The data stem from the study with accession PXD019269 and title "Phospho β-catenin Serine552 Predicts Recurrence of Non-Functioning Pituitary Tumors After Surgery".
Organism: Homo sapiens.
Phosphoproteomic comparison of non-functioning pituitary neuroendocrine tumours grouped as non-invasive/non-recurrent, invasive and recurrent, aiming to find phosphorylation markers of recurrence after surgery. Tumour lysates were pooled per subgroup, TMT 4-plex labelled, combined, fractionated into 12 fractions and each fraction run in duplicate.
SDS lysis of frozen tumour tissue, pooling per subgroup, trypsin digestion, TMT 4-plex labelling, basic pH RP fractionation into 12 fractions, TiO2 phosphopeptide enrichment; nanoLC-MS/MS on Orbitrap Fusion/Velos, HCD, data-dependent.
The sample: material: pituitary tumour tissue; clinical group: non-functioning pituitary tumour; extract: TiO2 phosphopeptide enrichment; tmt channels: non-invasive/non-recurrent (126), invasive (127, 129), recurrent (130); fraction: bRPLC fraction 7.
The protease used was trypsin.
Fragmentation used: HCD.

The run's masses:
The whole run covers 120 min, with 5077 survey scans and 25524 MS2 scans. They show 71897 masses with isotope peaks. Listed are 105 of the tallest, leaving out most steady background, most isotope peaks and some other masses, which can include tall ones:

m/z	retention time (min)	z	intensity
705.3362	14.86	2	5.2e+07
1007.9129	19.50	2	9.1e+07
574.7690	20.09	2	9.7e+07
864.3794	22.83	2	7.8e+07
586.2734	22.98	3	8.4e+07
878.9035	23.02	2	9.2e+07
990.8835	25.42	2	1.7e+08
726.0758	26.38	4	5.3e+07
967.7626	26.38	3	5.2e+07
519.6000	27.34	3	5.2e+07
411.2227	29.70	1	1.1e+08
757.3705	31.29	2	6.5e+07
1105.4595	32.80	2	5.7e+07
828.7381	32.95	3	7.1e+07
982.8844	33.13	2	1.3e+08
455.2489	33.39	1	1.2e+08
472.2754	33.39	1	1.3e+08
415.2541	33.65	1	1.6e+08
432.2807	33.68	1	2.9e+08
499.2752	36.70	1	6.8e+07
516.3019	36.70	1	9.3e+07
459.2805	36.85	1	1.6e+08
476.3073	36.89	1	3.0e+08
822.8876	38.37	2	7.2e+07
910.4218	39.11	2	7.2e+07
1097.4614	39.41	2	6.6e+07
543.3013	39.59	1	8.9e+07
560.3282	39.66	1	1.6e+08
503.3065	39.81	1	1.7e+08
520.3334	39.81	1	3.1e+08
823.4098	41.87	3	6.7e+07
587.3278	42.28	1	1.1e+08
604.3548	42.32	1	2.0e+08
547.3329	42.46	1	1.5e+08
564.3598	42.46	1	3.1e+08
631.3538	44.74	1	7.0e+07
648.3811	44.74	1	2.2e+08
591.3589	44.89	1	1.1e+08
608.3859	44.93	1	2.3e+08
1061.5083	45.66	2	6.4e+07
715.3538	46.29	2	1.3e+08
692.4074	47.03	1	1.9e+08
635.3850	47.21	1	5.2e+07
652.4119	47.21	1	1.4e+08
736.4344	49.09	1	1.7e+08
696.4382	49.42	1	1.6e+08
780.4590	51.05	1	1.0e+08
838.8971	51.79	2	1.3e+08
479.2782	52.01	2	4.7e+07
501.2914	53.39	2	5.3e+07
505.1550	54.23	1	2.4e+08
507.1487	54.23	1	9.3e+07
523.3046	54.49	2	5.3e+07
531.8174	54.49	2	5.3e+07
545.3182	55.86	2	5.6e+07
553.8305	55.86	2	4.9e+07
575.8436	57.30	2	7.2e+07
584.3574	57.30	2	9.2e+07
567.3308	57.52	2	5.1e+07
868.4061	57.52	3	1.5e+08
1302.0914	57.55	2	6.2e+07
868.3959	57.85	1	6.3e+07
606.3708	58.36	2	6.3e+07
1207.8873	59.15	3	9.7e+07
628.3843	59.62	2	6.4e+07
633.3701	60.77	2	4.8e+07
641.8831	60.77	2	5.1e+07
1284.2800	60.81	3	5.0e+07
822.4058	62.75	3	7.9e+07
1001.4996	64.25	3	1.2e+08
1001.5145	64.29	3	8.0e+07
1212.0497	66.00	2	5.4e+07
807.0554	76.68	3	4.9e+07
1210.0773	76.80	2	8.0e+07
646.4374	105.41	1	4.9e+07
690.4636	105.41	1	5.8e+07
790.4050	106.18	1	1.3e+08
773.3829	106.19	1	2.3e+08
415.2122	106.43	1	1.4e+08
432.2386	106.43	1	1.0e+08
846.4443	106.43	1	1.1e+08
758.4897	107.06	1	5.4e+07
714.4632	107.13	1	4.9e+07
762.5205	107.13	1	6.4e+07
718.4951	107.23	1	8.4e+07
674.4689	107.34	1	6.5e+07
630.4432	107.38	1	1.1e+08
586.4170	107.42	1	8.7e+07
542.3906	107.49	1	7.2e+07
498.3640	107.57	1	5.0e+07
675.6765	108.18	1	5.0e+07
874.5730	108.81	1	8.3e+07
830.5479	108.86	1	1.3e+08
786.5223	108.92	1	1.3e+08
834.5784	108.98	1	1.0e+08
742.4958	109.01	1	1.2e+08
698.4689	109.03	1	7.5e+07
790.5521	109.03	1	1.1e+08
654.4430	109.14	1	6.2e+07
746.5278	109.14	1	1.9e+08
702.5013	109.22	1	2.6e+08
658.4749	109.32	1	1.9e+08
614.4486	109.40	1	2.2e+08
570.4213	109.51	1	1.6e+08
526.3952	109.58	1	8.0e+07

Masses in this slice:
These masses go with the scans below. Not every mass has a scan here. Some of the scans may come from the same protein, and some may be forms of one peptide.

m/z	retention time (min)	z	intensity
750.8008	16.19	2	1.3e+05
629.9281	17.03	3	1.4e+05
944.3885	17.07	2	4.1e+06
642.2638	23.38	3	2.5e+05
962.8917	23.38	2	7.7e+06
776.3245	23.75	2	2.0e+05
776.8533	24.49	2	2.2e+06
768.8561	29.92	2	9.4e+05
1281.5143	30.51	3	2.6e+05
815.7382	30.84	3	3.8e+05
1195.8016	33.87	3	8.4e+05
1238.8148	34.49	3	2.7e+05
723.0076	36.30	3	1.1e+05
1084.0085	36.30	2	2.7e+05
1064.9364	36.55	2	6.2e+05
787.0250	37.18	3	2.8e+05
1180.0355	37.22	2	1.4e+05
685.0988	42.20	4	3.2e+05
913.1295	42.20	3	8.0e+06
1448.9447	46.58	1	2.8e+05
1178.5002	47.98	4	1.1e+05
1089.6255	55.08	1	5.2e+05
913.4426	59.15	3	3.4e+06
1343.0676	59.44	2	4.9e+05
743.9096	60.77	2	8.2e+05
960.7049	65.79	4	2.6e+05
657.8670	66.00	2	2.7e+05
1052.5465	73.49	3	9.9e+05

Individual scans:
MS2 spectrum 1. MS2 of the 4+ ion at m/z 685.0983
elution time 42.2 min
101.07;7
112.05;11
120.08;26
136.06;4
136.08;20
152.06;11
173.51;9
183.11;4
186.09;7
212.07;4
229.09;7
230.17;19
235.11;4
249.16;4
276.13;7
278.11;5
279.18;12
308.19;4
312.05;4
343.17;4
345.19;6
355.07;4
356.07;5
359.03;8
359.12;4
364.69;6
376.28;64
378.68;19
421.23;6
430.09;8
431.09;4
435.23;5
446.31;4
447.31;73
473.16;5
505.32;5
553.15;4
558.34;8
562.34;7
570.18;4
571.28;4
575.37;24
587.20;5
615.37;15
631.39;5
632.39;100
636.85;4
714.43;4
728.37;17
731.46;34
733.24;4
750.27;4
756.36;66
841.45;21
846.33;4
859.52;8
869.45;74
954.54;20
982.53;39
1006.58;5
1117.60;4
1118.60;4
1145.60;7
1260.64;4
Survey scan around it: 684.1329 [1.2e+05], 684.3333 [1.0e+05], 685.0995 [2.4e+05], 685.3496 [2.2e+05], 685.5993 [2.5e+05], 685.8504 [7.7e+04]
Proposed peptide: TSRPENAIIYNNNEDFQVGQAK[TMT6plex] 99%
Source protein: Transketolase (TKT, P29401)
Ion assignments: immonium Q 101.07; immonium F 120.08; immonium Y 136.08; internal NA 186.09; internal NN 229.09; whole tag 230.17; internal FQ 276.13; internal YN 278.11; y4-NH3(2+) 308.19; b6(2+) 343.17; b3 345.19; internal NED 359.12; y1 376.28; b7(2+) 378.68; b8(2+) 435.23; y2 447.31; internal NNED 473.16; y3-NH3 558.34; b5 571.28; y3 575.37; y4-NH3 615.37; y4 632.39; y5-NH3 714.43; a7 728.37; y5 731.46; b7 756.36; a8 841.45; y6 859.52; b8 869.45; a9 954.54; b9 982.53; y7 1006.58; a10 1117.60; a10 iso1 1118.60; b10 1145.60

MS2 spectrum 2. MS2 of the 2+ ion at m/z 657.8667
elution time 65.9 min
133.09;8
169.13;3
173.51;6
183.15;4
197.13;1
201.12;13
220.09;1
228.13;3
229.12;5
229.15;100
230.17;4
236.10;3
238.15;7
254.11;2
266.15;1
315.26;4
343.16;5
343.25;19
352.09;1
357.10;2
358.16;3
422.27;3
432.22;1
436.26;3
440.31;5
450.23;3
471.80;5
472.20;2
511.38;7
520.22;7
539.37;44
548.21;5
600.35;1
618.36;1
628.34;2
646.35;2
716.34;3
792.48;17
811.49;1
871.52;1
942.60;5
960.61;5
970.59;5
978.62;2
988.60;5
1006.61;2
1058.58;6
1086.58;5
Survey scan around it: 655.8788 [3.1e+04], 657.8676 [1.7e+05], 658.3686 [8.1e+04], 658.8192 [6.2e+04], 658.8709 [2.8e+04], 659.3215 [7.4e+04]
Proposed peptide: [TMT6plex]-IPVPSS[Phospho]PVPI 85% or [TMT6plex]-IPVPS[Phospho]SPVPI 15%
Source protein: Major facilitator superfamily domain-containing protein 6 (MFSD6, Q6ZSS7)
Ion assignments (top candidate): internal PV-CO 169.13; internal PV 197.13; y2 229.15; whole tag 230.17; a1 315.26; b1 343.25; internal PSS[Phospho] 352.09; b2 440.31; a3 511.38; b3 539.37; internal PVPSS[Phospho] 548.21; b6-H3PO4 792.48; b8-H3PO4 988.60; a8 1058.58; b8 1086.58

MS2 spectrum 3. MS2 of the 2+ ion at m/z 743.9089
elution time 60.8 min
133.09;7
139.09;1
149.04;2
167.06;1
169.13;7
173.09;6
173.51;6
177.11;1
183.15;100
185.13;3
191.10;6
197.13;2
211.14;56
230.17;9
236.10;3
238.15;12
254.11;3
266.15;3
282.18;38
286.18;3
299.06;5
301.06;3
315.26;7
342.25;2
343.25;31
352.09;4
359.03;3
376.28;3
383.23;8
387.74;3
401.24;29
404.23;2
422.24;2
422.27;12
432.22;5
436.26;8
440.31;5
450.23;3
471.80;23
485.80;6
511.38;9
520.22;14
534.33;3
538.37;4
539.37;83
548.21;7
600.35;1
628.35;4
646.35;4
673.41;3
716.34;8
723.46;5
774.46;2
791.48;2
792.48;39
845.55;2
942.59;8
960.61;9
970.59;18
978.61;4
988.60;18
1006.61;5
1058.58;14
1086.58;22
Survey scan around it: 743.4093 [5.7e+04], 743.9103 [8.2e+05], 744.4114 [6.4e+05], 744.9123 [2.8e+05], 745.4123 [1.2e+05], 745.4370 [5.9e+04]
Relative to scan 2, the neutral mass is about 172.08 Da heavier. Recurring here: scan 2's b1, b2, b3 and b8. Shifted by that mass: that scan's y2 to 401.24 (y4 here).
Proposed peptide: [TMT6plex]-IPVPSS[Phospho]PVPIAT 98%
Source protein: Major facilitator superfamily domain-containing protein 6 (MFSD6, Q6ZSS7)
Ion assignments: y2-H2O 173.09; y2 191.10; whole tag 230.17; internal PIA 282.18; y3-H2O 286.18; a1 315.26; b1 343.25; internal PSS[Phospho] 352.09; y4-H2O 383.23; y4 401.24; b2 440.31; a3 511.38; b3 539.37; internal PVPSS[Phospho] 548.21; b5 723.46; b6-H3PO4 792.48; b8-H3PO4 988.60; a8 1058.58; b8 1086.58

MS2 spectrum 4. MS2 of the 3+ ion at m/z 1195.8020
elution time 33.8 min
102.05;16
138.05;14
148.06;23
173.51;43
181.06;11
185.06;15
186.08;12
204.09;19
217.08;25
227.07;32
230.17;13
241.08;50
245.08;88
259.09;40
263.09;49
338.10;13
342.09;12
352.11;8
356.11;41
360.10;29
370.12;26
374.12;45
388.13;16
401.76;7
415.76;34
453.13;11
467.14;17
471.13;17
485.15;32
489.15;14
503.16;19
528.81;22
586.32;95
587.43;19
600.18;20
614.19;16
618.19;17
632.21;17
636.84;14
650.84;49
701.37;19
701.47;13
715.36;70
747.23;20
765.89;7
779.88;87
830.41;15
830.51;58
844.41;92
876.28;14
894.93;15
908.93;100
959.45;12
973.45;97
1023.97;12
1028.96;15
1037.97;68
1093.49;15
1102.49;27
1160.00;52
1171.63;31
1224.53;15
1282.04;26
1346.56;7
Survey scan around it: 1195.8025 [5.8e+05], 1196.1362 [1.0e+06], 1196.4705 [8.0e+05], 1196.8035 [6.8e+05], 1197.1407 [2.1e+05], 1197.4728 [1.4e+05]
Proposed peptide: [TMT6plex]-K[TMT6plex]NEPEDEEEEEEEEDEDEEEEDEDE 99%
Source protein: High mobility group protein B2 (HMGB2, P26583)
Ion assignments: immonium E 102.05; y1 148.06; whole tag 230.17; internal EE-H2O 241.08; y2-H2O 245.08; internal EE 259.09; y2 263.09; internal DED-H2O 342.09; internal DED 360.10; internal EEE-H2O 370.12; y3-H2O 374.12; internal EEE 388.13; b3(2+) 415.76; y4-H2O 489.15; internal EDEE 503.16; b5(2+) 528.81; b6(2+) 586.32; b1 587.43; y5-H2O 618.19; b7(2+) 650.84; b2 701.47; b8(2+) 715.36; y6-H2O 747.23; b9(2+) 779.88; b3 830.51; b10(2+) 844.41; y7-H2O 876.28; b11(2+) 908.93; b12(2+) 973.45; b13-H2O(2+) 1028.96; b13(2+) 1037.97; b14-H2O(2+) 1093.49; b14(2+) 1102.49; b15(2+) 1160.00; b6 1171.63; b16(2+) 1224.53; b17(2+) 1282.04; b18(2+) 1346.56

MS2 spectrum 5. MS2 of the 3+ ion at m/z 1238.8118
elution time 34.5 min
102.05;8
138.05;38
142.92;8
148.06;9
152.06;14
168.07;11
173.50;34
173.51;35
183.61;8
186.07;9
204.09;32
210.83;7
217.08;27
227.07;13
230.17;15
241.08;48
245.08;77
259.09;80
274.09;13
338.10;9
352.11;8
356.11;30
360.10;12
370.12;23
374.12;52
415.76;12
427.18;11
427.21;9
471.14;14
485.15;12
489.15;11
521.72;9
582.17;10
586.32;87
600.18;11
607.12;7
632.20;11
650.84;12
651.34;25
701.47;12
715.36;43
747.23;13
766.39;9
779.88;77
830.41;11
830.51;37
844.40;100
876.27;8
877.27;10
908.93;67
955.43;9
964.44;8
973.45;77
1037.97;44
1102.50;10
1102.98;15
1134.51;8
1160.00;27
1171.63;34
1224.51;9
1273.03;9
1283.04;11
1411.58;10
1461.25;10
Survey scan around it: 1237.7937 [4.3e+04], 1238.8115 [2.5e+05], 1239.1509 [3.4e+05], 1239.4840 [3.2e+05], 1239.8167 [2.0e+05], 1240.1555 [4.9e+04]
Compared with scan 4, this peptide measures about 129.03 Da heavier. Recurring here: that scan's b9(2+), b10(2+), b11(2+), b12(2+), b13(2+), b15(2+), b16(2+) and y1.
Proposed peptide: [TMT6plex]-K[TMT6plex]NEPEDEEEEEEEEDEDEEEEDEDEE 99%
Source protein: High mobility group protein B2 (HMGB2, P26583)
Ion assignments: immonium E 102.05; y1 148.06; internal ED-CO 217.08; internal ED-H2O 227.07; whole tag 230.17; internal ED 245.08; y2-H2O 259.09; internal DED 360.10; y3-H2O 374.12; b3(2+) 415.76; internal EDED 489.15; b6(2+) 586.32; b7(2+) 650.84; b2 701.47; b8(2+) 715.36; y6-H2O 747.23; b9(2+) 779.88; b3 830.51; b10(2+) 844.40; y7-H2O 876.27; b11(2+) 908.93; b12-H2O(2+) 964.44; b12(2+) 973.45; b13(2+) 1037.97; b15(2+) 1160.00; b6 1171.63; b16(2+) 1224.51; b17-H2O(2+) 1273.03

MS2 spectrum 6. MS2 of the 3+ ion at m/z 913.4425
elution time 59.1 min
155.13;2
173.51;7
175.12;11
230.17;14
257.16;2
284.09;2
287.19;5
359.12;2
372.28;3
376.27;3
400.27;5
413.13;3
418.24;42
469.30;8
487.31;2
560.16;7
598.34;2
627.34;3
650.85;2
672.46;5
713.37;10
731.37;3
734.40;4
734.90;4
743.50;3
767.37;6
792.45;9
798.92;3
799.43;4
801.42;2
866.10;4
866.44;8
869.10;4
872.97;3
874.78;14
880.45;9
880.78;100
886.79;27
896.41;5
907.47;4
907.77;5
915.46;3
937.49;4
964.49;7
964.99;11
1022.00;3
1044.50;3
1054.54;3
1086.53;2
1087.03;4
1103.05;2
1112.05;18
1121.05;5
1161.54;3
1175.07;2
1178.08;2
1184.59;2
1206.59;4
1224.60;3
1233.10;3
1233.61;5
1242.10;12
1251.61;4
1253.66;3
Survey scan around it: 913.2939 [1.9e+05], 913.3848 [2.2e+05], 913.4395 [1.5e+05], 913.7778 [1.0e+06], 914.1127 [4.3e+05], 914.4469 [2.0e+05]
Proposed peptide: [TMT6plex]-GLS[Phospho]EDTTEETLK[TMT6plex]ESFDGSVR 90% or [TMT6plex]-GLSEDT[Phospho]TEETLK[TMT6plex]ESFDGSVR 5%
Source protein: Nucleolin (NCL, P19338)
Ion assignments (top candidate): y1 175.12; whole tag 230.17; y2-NH3 257.16; b1 287.19; a2 372.28; b2 400.27; y4 418.24; b3-H3PO4 469.30; internal K[TMT6plex]E 487.31; b4-H3PO4 598.34; y9(2+) 627.34; b5-H3PO4 713.37; y11(2+) 734.40; y11(2+) iso1 734.90; y7 767.37; y12(2+) 798.92; y12(2+) iso1 799.43; b12-H3PO4(2+) 872.97; p-H3PO4(3+) 880.78; y8 896.41; p-NH3(3+) 907.77; b7-H3PO4 915.46; b13-H3PO4(2+) 937.49; y15(2+) 964.49; y15(2+) iso1 964.99; y16(2+) 1022.00; b8-H3PO4 1044.50; b15-H3PO4(2+) 1054.54; y17(2+) 1086.53; y17(2+) iso1 1087.03; b16-H3PO4(2+) 1112.05; b19-H3PO4(2+) 1233.61; y9 1253.66

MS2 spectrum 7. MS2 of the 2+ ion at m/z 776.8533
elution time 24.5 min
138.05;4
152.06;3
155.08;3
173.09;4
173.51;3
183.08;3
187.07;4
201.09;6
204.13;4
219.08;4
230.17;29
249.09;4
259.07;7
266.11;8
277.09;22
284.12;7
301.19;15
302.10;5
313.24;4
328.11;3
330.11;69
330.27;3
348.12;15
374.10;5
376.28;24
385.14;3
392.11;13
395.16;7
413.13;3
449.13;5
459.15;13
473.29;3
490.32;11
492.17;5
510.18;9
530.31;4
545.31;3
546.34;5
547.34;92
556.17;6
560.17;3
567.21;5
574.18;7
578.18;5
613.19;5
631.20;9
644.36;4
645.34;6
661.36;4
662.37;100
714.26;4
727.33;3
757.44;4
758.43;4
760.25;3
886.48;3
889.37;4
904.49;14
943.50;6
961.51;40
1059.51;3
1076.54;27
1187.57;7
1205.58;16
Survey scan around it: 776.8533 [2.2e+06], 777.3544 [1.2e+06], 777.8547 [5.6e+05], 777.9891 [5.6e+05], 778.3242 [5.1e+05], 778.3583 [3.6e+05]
Proposed peptide: EAM[Oxidation]EDGEIDGNK[TMT6plex] 99%
Source protein: Nucleolin (NCL, P19338)
Ion assignments: a2 173.09; b2-H2O 183.08; internal GE 187.07; b2 201.09; internal AM[Oxidation] 219.08; whole tag 230.17; internal M[Oxidation]E-CO 249.09; internal M[Oxidation]E-H2O 259.07; internal M[Oxidation]E 277.09; b3-CH4SO 284.12; internal EDG 302.10; b3-H2O 330.11; b3 348.12; internal M[Oxidation]ED-H2O 374.10; y1 376.28; internal M[Oxidation]ED 392.11; internal M[Oxidation]EDG 449.13; b4-H2O 459.15; y2-NH3 473.29; y2 490.32; y3-NH3 530.31; y3 547.34; b5-H2O 574.18; b6-H2O 631.20; y4-H2O 644.36; y4-NH3 645.34; y4 662.37; b7-CH4SO 714.26; y5-H2O 757.44; y5-NH3 758.43; b7-H2O 760.25; y6-H2O 886.48; y6 904.49; y7-H2O 943.50; y7 961.51; y8-NH3 1059.51; y8 1076.54; y9-H2O 1187.57; y9 1205.58

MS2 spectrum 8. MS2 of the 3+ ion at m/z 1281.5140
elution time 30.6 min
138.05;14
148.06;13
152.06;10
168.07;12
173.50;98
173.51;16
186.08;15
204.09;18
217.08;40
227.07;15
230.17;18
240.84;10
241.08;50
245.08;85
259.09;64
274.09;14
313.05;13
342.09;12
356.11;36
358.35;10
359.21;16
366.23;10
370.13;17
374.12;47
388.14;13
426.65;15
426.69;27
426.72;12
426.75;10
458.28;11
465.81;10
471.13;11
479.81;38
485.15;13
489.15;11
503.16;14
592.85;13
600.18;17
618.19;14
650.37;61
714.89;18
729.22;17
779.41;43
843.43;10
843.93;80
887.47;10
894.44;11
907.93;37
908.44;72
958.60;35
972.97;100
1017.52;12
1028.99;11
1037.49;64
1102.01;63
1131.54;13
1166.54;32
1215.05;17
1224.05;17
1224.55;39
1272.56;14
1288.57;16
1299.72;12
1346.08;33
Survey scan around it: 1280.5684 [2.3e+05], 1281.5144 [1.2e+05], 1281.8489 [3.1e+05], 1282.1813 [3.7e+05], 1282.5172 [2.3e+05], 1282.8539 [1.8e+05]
Against scan 5, this peptide measures about 128.11 Da heavier. Shared peaks include scan 5's y1. Shifted by that mass, divided by the ion's charge: that scan's b3 to 958.60 (b4 here), b3(2+) to 479.81 (b4(2+) here), b6 to 1299.72 (b7 here), b6(2+) to 650.37 (b7(2+) here), b7(2+) to 714.89 (b8(2+) here).
Proposed peptide: [TMT6plex]-KK[TMT6plex]NEPEDEEEEEEEEDEDEEEEDEDEE 98%
Source protein: High mobility group protein B2 (HMGB2, P26583)
Ion assignments: y1 148.06; internal ED-CO 217.08; internal ED-H2O 227.07; whole tag 230.17; internal ED 245.08; y2-H2O 259.09; internal EEE-H2O 370.13; y3-H2O 374.12; internal EEE 388.14; b4(2+) 479.81; internal EDED 489.15; y4-H2O 503.16; b6(2+) 592.85; y5-H2O 618.19; b7(2+) 650.37; b8(2+) 714.89; b9(2+) 779.41; b10(2+) 843.93; b11(2+) 908.44; b4 958.60; b12(2+) 972.97; b13-NH3(2+) 1028.99; b13(2+) 1037.49; b14(2+) 1102.01; b15(2+) 1166.54; b16-H2O(2+) 1215.05; b16(2+) 1224.05; b16(2+) iso1 1224.55; b17(2+) 1288.57; b7 1299.72; b18(2+) 1346.08

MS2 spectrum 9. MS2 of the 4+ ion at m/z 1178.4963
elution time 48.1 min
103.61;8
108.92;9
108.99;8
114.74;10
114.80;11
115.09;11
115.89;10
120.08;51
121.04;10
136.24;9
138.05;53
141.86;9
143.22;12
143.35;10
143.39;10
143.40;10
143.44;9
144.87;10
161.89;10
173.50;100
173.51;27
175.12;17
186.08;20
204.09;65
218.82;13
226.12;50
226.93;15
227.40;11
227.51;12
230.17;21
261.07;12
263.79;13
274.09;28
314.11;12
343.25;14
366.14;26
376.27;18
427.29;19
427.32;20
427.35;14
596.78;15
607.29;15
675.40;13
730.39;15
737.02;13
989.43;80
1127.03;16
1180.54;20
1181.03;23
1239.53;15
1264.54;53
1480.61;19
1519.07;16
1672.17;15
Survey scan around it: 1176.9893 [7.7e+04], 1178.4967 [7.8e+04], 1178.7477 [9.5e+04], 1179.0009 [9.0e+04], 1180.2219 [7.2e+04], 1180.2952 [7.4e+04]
Proposed peptide: [TMT6plex]-LDDEDGDFQPQEDEEEDDEETIEVEEQQEGNDAEAQRR selected as M+1 50%
Source protein: Helicase SRCAP (SRCAP, Q6ZRS2), if the peptide is right
Ion assignments: immonium F 120.08; y1 175.12; whole tag 230.17; b1 343.25; y6 730.39; b7 989.43; y20(2+) 1180.54; b9 1264.54; y25-NH3(2+) 1480.61

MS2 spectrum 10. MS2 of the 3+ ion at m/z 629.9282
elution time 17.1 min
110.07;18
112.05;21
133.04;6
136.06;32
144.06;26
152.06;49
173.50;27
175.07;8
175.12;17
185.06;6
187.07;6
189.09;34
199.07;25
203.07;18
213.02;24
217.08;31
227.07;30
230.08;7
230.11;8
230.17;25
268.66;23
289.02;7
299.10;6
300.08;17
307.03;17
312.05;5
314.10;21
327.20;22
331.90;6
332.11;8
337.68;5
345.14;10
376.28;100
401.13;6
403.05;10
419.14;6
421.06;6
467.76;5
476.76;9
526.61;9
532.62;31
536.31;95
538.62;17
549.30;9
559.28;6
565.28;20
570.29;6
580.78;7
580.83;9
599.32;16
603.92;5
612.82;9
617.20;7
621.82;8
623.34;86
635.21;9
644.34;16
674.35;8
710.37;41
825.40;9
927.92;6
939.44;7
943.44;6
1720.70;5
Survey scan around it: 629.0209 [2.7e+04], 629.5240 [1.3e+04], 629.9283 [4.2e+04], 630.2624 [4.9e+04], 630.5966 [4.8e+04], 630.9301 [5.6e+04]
Proposed peptide: DTDSDTQDANDSSC[Carbamidomethyl]K[TMT6plex] 99%
Source protein: Disks large-associated protein 4 (DLGAP4, Q9Y2H0)
Ion assignments: immonium C(cam) 133.04; internal SS 175.07; internal DS-H2O 185.06; internal DA 187.07; a2 189.09; b2-H2O 199.07; internal DS 203.07; b2 217.08; internal ND 230.08; internal TQ 230.11; whole tag 230.17; y2(2+) 268.66; b3-H2O 314.10; b3 332.11; internal DTQ 345.14; y1 376.28; b4-H2O 401.13; b4 419.14; y2 536.31; b6-H2O 617.20; y3 623.34; b6 635.21; y4 710.37; y5 825.40; y6 939.44

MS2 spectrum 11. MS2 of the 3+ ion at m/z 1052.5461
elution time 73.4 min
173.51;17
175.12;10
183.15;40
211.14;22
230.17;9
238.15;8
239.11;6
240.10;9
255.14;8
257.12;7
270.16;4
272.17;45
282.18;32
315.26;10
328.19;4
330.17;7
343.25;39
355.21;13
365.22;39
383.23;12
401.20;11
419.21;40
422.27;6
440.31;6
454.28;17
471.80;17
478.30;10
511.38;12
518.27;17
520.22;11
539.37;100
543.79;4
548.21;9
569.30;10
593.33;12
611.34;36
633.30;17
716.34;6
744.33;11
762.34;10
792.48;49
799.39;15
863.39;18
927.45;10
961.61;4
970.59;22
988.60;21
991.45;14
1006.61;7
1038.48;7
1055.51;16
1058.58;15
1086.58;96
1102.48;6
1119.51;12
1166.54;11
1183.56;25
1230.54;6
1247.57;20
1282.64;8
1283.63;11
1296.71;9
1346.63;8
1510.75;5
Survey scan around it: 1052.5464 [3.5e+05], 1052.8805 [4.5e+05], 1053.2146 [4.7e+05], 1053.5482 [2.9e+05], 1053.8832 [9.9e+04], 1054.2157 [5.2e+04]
Relative to scan 3, the neutral mass is about 1668.81 Da heavier. Shared peaks include scan 3's b1, b2, b3 and b8.
Proposed peptide: [TMT6plex]-IPVPSS[Phospho]PVPIATIDLVQQQTEDVM[Oxidation]PR 65% or [TMT6plex]-IPVPS[Phospho]SPVPIATIDLVQQQTEDVM[Oxidation]PR 30%
Source protein: Major facilitator superfamily domain-containing protein 6 (MFSD6, Q6ZSS7)
Ion assignments (top candidate): y1 175.12; internal PI-CO 183.15; internal PI 211.14; whole tag 230.17; y2-NH3 255.14; internal QQ 257.12; y2 272.17; internal PIA 282.18; a1 315.26; internal DLV 328.19; internal TID 330.17; b1 343.25; y3-CH4SO 355.21; internal PIAT 383.23; internal ATID 401.20; y3 419.21; b2 440.31; y4-CH4SO 454.28; internal PVPIA 478.30; a3 511.38; y4 518.27; b3 539.37; internal PVPSS[Phospho] 548.21; y5-CH4SO 569.30; internal PIATID 611.34; y5 633.30; y6-H2O 744.33; y6 762.34; b6-H3PO4 792.48; y7-CH4SO 799.39; y7 863.39; y8-CH4SO 927.45; b8-H3PO4 988.60; y8 991.45; y9-CH4SO 1055.51; a8 1058.58; b8 1086.58; y9-NH3 1102.48; y9 1119.51; y10-CH4SO 1183.56; y10-NH3 1230.54; y10 1247.57; y11-CH4SO 1282.64; y11-CH4SO iso1 1283.63; b10 1296.71; y11 1346.63; y13-CH4SO 1510.75

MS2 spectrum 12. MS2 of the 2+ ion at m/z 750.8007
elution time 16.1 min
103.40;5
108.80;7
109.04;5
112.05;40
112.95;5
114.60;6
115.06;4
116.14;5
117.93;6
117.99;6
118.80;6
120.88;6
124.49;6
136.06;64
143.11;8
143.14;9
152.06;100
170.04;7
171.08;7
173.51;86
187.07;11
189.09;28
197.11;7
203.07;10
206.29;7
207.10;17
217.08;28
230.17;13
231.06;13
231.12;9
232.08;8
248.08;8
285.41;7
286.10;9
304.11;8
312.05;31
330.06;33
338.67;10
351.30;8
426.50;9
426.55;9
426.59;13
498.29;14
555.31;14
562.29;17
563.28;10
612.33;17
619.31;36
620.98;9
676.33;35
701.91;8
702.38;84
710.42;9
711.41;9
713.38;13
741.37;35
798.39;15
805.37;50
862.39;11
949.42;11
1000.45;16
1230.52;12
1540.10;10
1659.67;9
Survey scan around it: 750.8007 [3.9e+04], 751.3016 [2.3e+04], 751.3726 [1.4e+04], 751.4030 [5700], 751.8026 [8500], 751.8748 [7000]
Proposed peptide: [TMT6plex]-M[Oxidation]GGAGGEGSDDDTS 99%
Source protein: START domain-containing protein 10 (STARD10, Q9Y365)
Ion assignments: y2-H2O 189.09; y2 207.10; whole tag 230.17; y3-H2O 304.11; b4-CH4SO 498.29; b5-CH4SO 555.31; b4 562.29; b6-CH4SO 612.33; b5 619.31; b6 676.33; b7-CH4SO 741.37; b8-CH4SO 798.39; b7 805.37; b8 862.39; b9 949.42; b10-CH4SO 1000.45

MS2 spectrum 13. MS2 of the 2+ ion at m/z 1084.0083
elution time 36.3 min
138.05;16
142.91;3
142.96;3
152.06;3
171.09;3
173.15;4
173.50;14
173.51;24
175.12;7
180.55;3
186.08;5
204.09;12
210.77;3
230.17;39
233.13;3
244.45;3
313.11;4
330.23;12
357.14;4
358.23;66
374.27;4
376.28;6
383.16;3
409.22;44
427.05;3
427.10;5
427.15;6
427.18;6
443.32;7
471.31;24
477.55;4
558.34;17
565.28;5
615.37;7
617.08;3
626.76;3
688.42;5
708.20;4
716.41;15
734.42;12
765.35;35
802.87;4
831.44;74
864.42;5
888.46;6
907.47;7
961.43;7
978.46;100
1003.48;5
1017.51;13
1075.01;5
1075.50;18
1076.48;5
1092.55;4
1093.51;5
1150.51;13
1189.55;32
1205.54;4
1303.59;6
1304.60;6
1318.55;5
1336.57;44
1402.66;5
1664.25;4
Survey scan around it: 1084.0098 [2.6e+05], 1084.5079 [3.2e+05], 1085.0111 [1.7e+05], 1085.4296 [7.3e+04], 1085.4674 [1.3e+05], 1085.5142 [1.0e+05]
Proposed peptide: [TMT6plex]-QISGTDGEGN[Deamidated]NVPSGDFSR 99%
Source protein: Laminin subunit alpha-3 (LAMA3, Q16787)
Ion assignments: y1 175.12; whole tag 230.17; a1 330.23; internal PSGD 357.14; b1 358.23; y3 409.22; a2 443.32; b2 471.31; b3 558.34; b4 615.37; a5 688.42; b5 716.41; y7 765.35; b6 831.44; y8 864.42; b7 888.46; y9-NH3 961.43; y9 978.46; b8 1017.51; p-H2O(2+) 1075.01; p-NH3(2+) 1075.50; y11 1150.51; b10 1189.55; b11 1303.59; b11 iso1 1304.60; y13 1336.57; b12 1402.66

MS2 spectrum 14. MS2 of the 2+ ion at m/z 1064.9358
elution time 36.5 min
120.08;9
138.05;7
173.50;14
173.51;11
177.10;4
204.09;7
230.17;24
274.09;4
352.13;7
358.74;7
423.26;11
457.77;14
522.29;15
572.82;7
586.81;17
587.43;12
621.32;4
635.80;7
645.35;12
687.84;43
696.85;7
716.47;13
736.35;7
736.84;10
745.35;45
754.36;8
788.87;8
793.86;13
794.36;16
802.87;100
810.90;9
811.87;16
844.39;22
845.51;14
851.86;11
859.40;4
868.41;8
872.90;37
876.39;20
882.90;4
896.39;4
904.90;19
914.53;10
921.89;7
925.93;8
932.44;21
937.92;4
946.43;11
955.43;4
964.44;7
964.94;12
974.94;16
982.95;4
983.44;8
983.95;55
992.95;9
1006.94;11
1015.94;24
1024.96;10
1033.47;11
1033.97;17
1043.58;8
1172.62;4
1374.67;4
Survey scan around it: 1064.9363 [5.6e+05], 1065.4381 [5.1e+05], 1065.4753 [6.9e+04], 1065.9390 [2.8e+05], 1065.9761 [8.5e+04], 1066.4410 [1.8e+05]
Proposed peptide: [TMT6plex]-K[TMT6plex]EES[Phospho]EESDDDM[Oxidation]GFG 99%
Source protein: Large ribosomal subunit protein P2 (RPLP2, P05387) (or a close relative)
Ion assignments: immonium F 120.08; whole tag 230.17; internal M[Oxidation]GF 352.13; b1 587.43; b8-H3PO4(2+) 687.84; b2 716.47; b8(2+) 736.84; b9-H3PO4(2+) 745.35; b9(2+) 794.36; b10-H3PO4(2+) 802.87; b3 845.51; b10(2+) 851.86; b11-H3PO4(2+) 876.39; b12-H3PO4(2+) 904.90; b4-H3PO4 914.53; p-H3PO4(2+) 1015.94; b5-H3PO4 1043.58; b6-H3PO4 1172.62; b8-H3PO4 1374.67

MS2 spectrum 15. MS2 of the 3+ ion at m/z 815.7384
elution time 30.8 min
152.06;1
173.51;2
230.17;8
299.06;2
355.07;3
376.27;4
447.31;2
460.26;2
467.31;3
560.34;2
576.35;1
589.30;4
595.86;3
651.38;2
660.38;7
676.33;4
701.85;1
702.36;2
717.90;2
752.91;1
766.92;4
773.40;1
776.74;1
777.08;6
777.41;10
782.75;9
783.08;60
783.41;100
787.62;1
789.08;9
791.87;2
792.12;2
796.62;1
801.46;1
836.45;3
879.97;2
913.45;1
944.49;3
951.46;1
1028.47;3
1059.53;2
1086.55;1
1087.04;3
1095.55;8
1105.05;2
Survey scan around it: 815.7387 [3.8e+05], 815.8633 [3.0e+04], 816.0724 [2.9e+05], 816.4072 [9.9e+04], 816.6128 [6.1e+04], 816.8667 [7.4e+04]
Proposed peptide: [TMT6plex]-TEESPAS[Phospho]DEAGEK[TMT6plex]EAK[TMT6plex] 98%
Source protein: Non-histone chromosomal protein HMG-14 (HMGN1, P05114)
Ion assignments: whole tag 230.17; y1 376.27; y2 447.31; b2 460.26; y4(2+) 467.31; y6(2+) 560.34; y3 576.35; b3 589.30; y7(2+) 595.86; y8-H2O(2+) 651.38; y8(2+) 660.38; b4 676.33; y9(2+) 717.90; p-H3PO4(3+) 783.08; p-H3PO4(3+) iso1 783.41; y12-H3PO4(2+) 836.45; y13-H3PO4(2+) 879.97; b7-H3PO4 913.45; y14-H3PO4(2+) 944.49; b8-H3PO4 1028.47

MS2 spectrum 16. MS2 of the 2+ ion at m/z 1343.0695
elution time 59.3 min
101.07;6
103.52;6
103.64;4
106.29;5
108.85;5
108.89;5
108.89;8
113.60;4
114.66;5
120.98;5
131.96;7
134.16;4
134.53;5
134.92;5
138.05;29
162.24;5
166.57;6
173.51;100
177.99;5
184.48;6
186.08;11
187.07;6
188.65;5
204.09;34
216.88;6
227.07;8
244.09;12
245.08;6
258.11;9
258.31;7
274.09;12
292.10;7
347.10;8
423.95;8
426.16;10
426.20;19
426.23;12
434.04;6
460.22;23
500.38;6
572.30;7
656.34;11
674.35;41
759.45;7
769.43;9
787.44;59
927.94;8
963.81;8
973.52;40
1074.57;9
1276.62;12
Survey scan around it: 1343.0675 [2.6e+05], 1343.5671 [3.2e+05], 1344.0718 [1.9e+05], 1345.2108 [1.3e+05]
Proposed peptide: [TMT6plex]-DN[Deamidated]LTLWTSDSAGEEC[Carbamidomethyl]DAAEGAEN 90%
Source protein: 14-3-3 protein theta (YWHAQ, P27348)
Ion assignments: y2-H2O 244.09; y2-NH3 245.08; internal AGE 258.11; internal C[Carbamidomethyl]DA 347.10; b2 460.22; b4-H2O 656.34; b4 674.35; a5 759.45; b5-H2O 769.43; b5 787.44; b6 973.52; b7 1074.57; b9 1276.62

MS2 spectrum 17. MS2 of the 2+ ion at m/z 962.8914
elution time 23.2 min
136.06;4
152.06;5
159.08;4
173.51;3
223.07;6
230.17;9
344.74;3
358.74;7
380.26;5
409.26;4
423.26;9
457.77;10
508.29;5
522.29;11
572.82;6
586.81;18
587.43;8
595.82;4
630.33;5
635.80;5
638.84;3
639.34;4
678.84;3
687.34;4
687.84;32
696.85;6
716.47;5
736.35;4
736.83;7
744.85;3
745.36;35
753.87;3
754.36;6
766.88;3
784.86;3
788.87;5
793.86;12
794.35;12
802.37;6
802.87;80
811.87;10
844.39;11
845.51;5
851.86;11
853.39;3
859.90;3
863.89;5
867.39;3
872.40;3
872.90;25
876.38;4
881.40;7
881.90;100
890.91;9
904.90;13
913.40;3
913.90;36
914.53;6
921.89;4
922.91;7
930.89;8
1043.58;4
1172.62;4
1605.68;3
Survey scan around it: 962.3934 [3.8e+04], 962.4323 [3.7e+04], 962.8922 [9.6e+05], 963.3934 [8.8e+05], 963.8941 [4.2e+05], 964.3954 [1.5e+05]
Compared with scan 14, this peptide measures about 204.09 Da lighter. Recurring here: scan 14's b1, b2, b3, b8(2+), b9(2+) and b10(2+).
Proposed peptide: [TMT6plex]-K[TMT6plex]EES[Phospho]EESDDDM[Oxidation]G 99%
Source protein: Large ribosomal subunit protein P2 (RPLP2, P05387) (or a close relative)
Ion assignments: y2-CH4SO 159.08; y2 223.07; whole tag 230.17; b6-H3PO4(2+) 586.81; b1 587.43; b7-H3PO4(2+) 630.33; b6(2+) 635.80; b8-H3PO4(2+) 687.84; b2 716.47; b8(2+) 736.83; b9-H3PO4(2+) 745.36; b9(2+) 794.35; b10-H3PO4(2+) 802.87; b3 845.51; b10(2+) 851.86; b11-H3PO4(2+) 876.38; p-H3PO4(2+) 913.90; b4-H3PO4 914.53; p-CH4SO(2+) 930.89; b5-H3PO4 1043.58; b6-H3PO4 1172.62

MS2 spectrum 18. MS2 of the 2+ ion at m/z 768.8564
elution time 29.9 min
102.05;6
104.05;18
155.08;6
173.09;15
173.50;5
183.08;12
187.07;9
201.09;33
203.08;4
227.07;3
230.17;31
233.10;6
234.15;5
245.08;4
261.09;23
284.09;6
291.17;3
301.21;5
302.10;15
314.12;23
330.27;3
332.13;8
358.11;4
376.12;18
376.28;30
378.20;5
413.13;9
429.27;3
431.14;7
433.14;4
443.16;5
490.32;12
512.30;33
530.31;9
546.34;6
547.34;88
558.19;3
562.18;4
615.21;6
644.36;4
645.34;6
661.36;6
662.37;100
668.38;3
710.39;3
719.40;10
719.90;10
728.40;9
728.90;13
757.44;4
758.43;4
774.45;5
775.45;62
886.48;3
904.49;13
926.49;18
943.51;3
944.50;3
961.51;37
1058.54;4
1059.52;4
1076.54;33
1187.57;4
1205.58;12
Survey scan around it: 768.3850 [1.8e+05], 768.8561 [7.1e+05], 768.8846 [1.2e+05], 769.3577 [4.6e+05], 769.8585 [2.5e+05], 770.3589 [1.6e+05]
Against scan 7, the neutral mass is about 15.99 Da lighter. Shared peaks include scan 7's y1, y2, y3, y4, y6, y7, y8 and y9. Shifted by that mass: scan 7's b3 to 332.13.
Proposed peptide: EAMEDGEIDGNK[TMT6plex] 99%
Source protein: Nucleolin (NCL, P19338)
Ion assignments: a1 102.05; immonium M 104.05; a2 173.09; b2-H2O 183.08; internal GE 187.07; b2 201.09; internal AM 203.08; internal ED-H2O 227.07; whole tag 230.17; internal ME-CO 233.10; internal ED 245.08; internal ME 261.09; internal EDG-H2O 284.09; internal EDG 302.10; b3-H2O 314.12; b3 332.13; internal MED-H2O 358.11; internal MED 376.12; y1 376.28; internal EDGE 431.14; internal MEDG 433.14; b4-H2O 443.16; y2 490.32; y3-NH3 530.31; y3 547.34; b5-H2O 558.19; b6-H2O 615.21; y4-H2O 644.36; y4-NH3 645.34; y4 662.37; y5-H2O 757.44; y5-NH3 758.43; y5 775.45; y6-H2O 886.48; y6 904.49; y7-H2O 943.51; y7 961.51; y8-H2O 1058.54; y8-NH3 1059.52; y8 1076.54; y9-H2O 1187.57; y9 1205.58

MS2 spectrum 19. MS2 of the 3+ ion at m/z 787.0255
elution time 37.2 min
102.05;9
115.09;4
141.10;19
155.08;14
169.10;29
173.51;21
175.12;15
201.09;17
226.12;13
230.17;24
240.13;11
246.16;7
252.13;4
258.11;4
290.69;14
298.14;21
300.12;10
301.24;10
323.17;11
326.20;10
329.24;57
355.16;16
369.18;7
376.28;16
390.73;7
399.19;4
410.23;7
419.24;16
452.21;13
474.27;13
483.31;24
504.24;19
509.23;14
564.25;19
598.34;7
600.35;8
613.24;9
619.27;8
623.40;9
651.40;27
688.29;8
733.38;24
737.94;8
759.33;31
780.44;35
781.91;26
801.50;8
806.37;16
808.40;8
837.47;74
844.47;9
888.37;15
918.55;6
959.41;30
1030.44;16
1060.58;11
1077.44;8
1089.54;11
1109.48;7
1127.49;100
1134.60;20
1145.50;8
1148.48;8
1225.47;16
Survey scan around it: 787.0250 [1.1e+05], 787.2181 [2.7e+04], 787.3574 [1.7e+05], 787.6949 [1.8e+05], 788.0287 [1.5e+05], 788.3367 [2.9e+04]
Proposed peptide: [TMT6plex]-VPGPAEGPAEPAAEAS[Phospho]DEAER 99%
Source protein: Transmembrane protein 132A (TMEM132A, Q24JP5)
Ion assignments: immonium E 102.05; internal PA-CO 141.10; internal PG 155.08; internal PA 169.10; y1 175.12; internal AE 201.09; internal GPA 226.12; whole tag 230.17; internal PAA 240.13; internal PGP 252.13; internal AEG 258.11; internal PAE 298.14; a1 301.24; internal PGPA 323.17; b1 329.24; internal GPAE 355.16; internal AEPA 369.18; internal PGPAE 452.21; b3 483.31; y4 504.24; internal PGPAEG 509.23; y11-H3PO4(2+) 564.25; y11(2+) 613.24; y5 619.27; a5 623.40; b5 651.40; y6-H3PO4 688.29; y7-H3PO4 759.33; b6 780.44; b7 837.47; y8-H3PO4 888.37; y9-H3PO4 959.41; y10-H3PO4 1030.44; y11-H3PO4 1127.49; b10 1134.60; y11 1225.47

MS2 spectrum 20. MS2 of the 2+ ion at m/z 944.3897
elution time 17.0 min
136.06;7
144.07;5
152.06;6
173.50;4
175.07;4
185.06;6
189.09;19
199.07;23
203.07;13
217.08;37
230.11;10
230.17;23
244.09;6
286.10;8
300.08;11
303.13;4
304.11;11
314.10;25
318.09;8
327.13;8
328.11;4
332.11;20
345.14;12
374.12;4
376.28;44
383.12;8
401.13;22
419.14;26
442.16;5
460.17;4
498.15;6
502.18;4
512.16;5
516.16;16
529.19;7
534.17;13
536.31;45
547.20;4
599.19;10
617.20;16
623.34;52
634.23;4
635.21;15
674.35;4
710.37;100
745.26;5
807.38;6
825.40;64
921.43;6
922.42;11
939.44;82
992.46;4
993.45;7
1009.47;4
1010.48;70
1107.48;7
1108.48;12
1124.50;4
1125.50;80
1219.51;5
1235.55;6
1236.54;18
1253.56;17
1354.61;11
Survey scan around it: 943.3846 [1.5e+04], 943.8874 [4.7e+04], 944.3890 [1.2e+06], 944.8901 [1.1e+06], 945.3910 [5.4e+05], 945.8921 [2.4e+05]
The same neutral mass as scan 10, at another charge and at about the same time. Recurring here: scan 10's b4, b6, y1, y2, y3, y4, y5 and y6.
Proposed peptide: DTDSDTQDANDSSC[Carbamidomethyl]K[TMT6plex] 99%
Source protein: Disks large-associated protein 4 (DLGAP4, Q9Y2H0)
Ion assignments: internal SS 175.07; internal DS-H2O 185.06; a2 189.09; b2-H2O 199.07; internal DS 203.07; b2 217.08; internal TQ 230.11; whole tag 230.17; internal QD 244.09; internal DSD-H2O 300.08; a3 304.11; b3-H2O 314.10; internal DSD 318.09; internal DTQ-H2O 327.13; b3 332.11; internal DTQ 345.14; y1 376.28; b4-H2O 401.13; b4 419.14; internal DTQD 460.17; b5-H2O 516.16; b5 534.17; y2 536.31; b6-H2O 617.20; y3 623.34; b6 635.21; y4 710.37; b7-H2O 745.26; y5-H2O 807.38; y5 825.40; y6-H2O 921.43; y6-NH3 922.42; y6 939.44; y7-H2O 992.46; y7-NH3 993.45; y7 1010.48; y8-H2O 1107.48; y8-NH3 1108.48; y8 1125.50; y9-H2O 1235.55; y9-NH3 1236.54; y9 1253.56; y10 1354.61

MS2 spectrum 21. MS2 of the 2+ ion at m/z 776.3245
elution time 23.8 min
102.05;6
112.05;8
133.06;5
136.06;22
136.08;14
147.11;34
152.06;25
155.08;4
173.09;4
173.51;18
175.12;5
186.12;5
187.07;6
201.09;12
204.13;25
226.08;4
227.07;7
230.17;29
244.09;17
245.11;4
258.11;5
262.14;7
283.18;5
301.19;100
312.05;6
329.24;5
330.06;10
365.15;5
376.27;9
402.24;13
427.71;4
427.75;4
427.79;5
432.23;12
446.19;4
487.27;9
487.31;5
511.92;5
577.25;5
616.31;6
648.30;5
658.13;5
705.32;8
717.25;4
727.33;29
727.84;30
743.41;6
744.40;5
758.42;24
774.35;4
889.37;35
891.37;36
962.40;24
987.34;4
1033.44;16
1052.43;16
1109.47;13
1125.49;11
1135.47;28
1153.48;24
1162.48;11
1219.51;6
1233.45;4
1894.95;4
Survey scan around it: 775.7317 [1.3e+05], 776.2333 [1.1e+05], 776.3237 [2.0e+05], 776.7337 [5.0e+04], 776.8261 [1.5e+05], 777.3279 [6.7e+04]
Proposed peptide: [TMT6plex]-AGEEC[Carbamidomethyl]DAAEGAEN 99%
Source protein: 14-3-3 protein theta (YWHAQ, P27348)
Ion assignments: immonium E 102.05; y1 133.06; whole tag 230.17; y2-H2O 244.09; b3 487.27; b4 616.31; b6 891.37; b7 962.40; b8 1033.44; b9 1162.48; b10 1219.51

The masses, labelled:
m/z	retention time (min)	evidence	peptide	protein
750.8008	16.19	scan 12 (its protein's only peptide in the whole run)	[TMT6plex]-M[Oxidation]GGAGGEGSDDDTS	STARD10 (rests on one peptide)
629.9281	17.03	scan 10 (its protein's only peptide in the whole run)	DTDSDTQDANDSSC[Carbamidomethyl]K[TMT6plex]	DLGAP4 (rests on one peptide)
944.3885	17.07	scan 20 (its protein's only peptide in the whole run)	DTDSDTQDANDSSC[Carbamidomethyl]K[TMT6plex]	DLGAP4 (rests on one peptide)
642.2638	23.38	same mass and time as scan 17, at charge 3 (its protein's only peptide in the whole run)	[TMT6plex]-K[TMT6plex]EES[Phospho]EESDDDM[Oxidation]G	RPLP2 (or a close relative) (rests on one peptide)
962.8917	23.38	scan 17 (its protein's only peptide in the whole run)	[TMT6plex]-K[TMT6plex]EES[Phospho]EESDDDM[Oxidation]G	RPLP2 (or a close relative) (rests on one peptide)
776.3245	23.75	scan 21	[TMT6plex]-AGEEC[Carbamidomethyl]DAAEGAEN	YWHAQ
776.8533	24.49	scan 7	EAM[Oxidation]EDGEIDGNK[TMT6plex]	NCL
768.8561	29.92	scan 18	EAMEDGEIDGNK[TMT6plex]	NCL
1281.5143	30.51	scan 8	[TMT6plex]-KK[TMT6plex]NEPEDEEEEEEEEDEDEEEEDEDEE	HMGB2
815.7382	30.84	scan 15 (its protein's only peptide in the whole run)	[TMT6plex]-TEESPAS[Phospho]DEAGEK[TMT6plex]EAK[TMT6plex]	HMGN1 (rests on one peptide)
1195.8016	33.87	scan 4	[TMT6plex]-K[TMT6plex]NEPEDEEEEEEEEDEDEEEEDEDE	HMGB2
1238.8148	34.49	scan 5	[TMT6plex]-K[TMT6plex]NEPEDEEEEEEEEDEDEEEEDEDEE	HMGB2
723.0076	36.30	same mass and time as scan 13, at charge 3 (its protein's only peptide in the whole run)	[TMT6plex]-QISGTDGEGN[Deamidated]NVPSGDFSR	LAMA3 (rests on one peptide)
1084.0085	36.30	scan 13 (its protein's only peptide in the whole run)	[TMT6plex]-QISGTDGEGN[Deamidated]NVPSGDFSR	LAMA3 (rests on one peptide)
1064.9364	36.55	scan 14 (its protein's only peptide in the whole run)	[TMT6plex]-K[TMT6plex]EES[Phospho]EESDDDM[Oxidation]GFG	RPLP2 (or a close relative) (rests on one peptide)
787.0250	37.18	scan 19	[TMT6plex]-VPGPAEGPAEPAAEAS[Phospho]DEAER	TMEM132A
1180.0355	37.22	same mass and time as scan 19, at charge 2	[TMT6plex]-VPGPAEGPAEPAAEAS[Phospho]DEAER	TMEM132A
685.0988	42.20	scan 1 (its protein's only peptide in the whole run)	TSRPENAIIYNNNEDFQVGQAK[TMT6plex]	TKT (rests on one peptide)
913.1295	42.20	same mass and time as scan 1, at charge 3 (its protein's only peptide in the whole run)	TSRPENAIIYNNNEDFQVGQAK[TMT6plex]	TKT (rests on one peptide)
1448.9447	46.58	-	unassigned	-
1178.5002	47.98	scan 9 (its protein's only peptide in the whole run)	[TMT6plex]-LDDEDGDFQPQEDEEEDDEETIEVEEQQEGNDAEAQRR selected as M+1 (uncertain)	SRCAP, if the peptide is right (rests on one peptide)
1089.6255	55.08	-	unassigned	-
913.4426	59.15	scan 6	[TMT6plex]-GLS[Phospho]EDTTEETLK[TMT6plex]ESFDGSVR (site uncertain)	NCL
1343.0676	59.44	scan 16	[TMT6plex]-DN[Deamidated]LTLWTSDSAGEEC[Carbamidomethyl]DAAEGAEN	YWHAQ
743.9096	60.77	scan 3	[TMT6plex]-IPVPSS[Phospho]PVPIAT	MFSD6
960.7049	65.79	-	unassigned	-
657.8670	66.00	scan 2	[TMT6plex]-IPVPSS[Phospho]PVPI (site uncertain)	MFSD6
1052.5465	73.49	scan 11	[TMT6plex]-IPVPSS[Phospho]PVPIATIDLVQQQTEDVM[Oxidation]PR (site uncertain)	MFSD6

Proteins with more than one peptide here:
- Scans 2, 3 and 11: 3 peptides of Major facilitator superfamily domain-containing protein 6 (MFSD6, Q6ZSS7). These scans cover residues 639-664 of its 791 residues.
- Scans 4, 5 and 8: 3 peptides of High mobility group protein B2 (HMGB2, P26583). These scans cover residues 183-209 of its 209 residues.
- Scans 6, 7 and 18: 2 peptides of Nucleolin (NCL, P19338). These scans cover residues 578-597 and 628-639 of its 710 residues.
- Scans 14 and 17: 2 peptides of Large ribosomal subunit protein P2 (RPLP2, P05387). These scans cover residues 99-112 of its 115 residues. Each could also come from a close relative.
- Scans 16 and 21: 2 peptides of 14-3-3 protein theta (YWHAQ, P27348). These scans cover residues 223-245 of its 245 residues.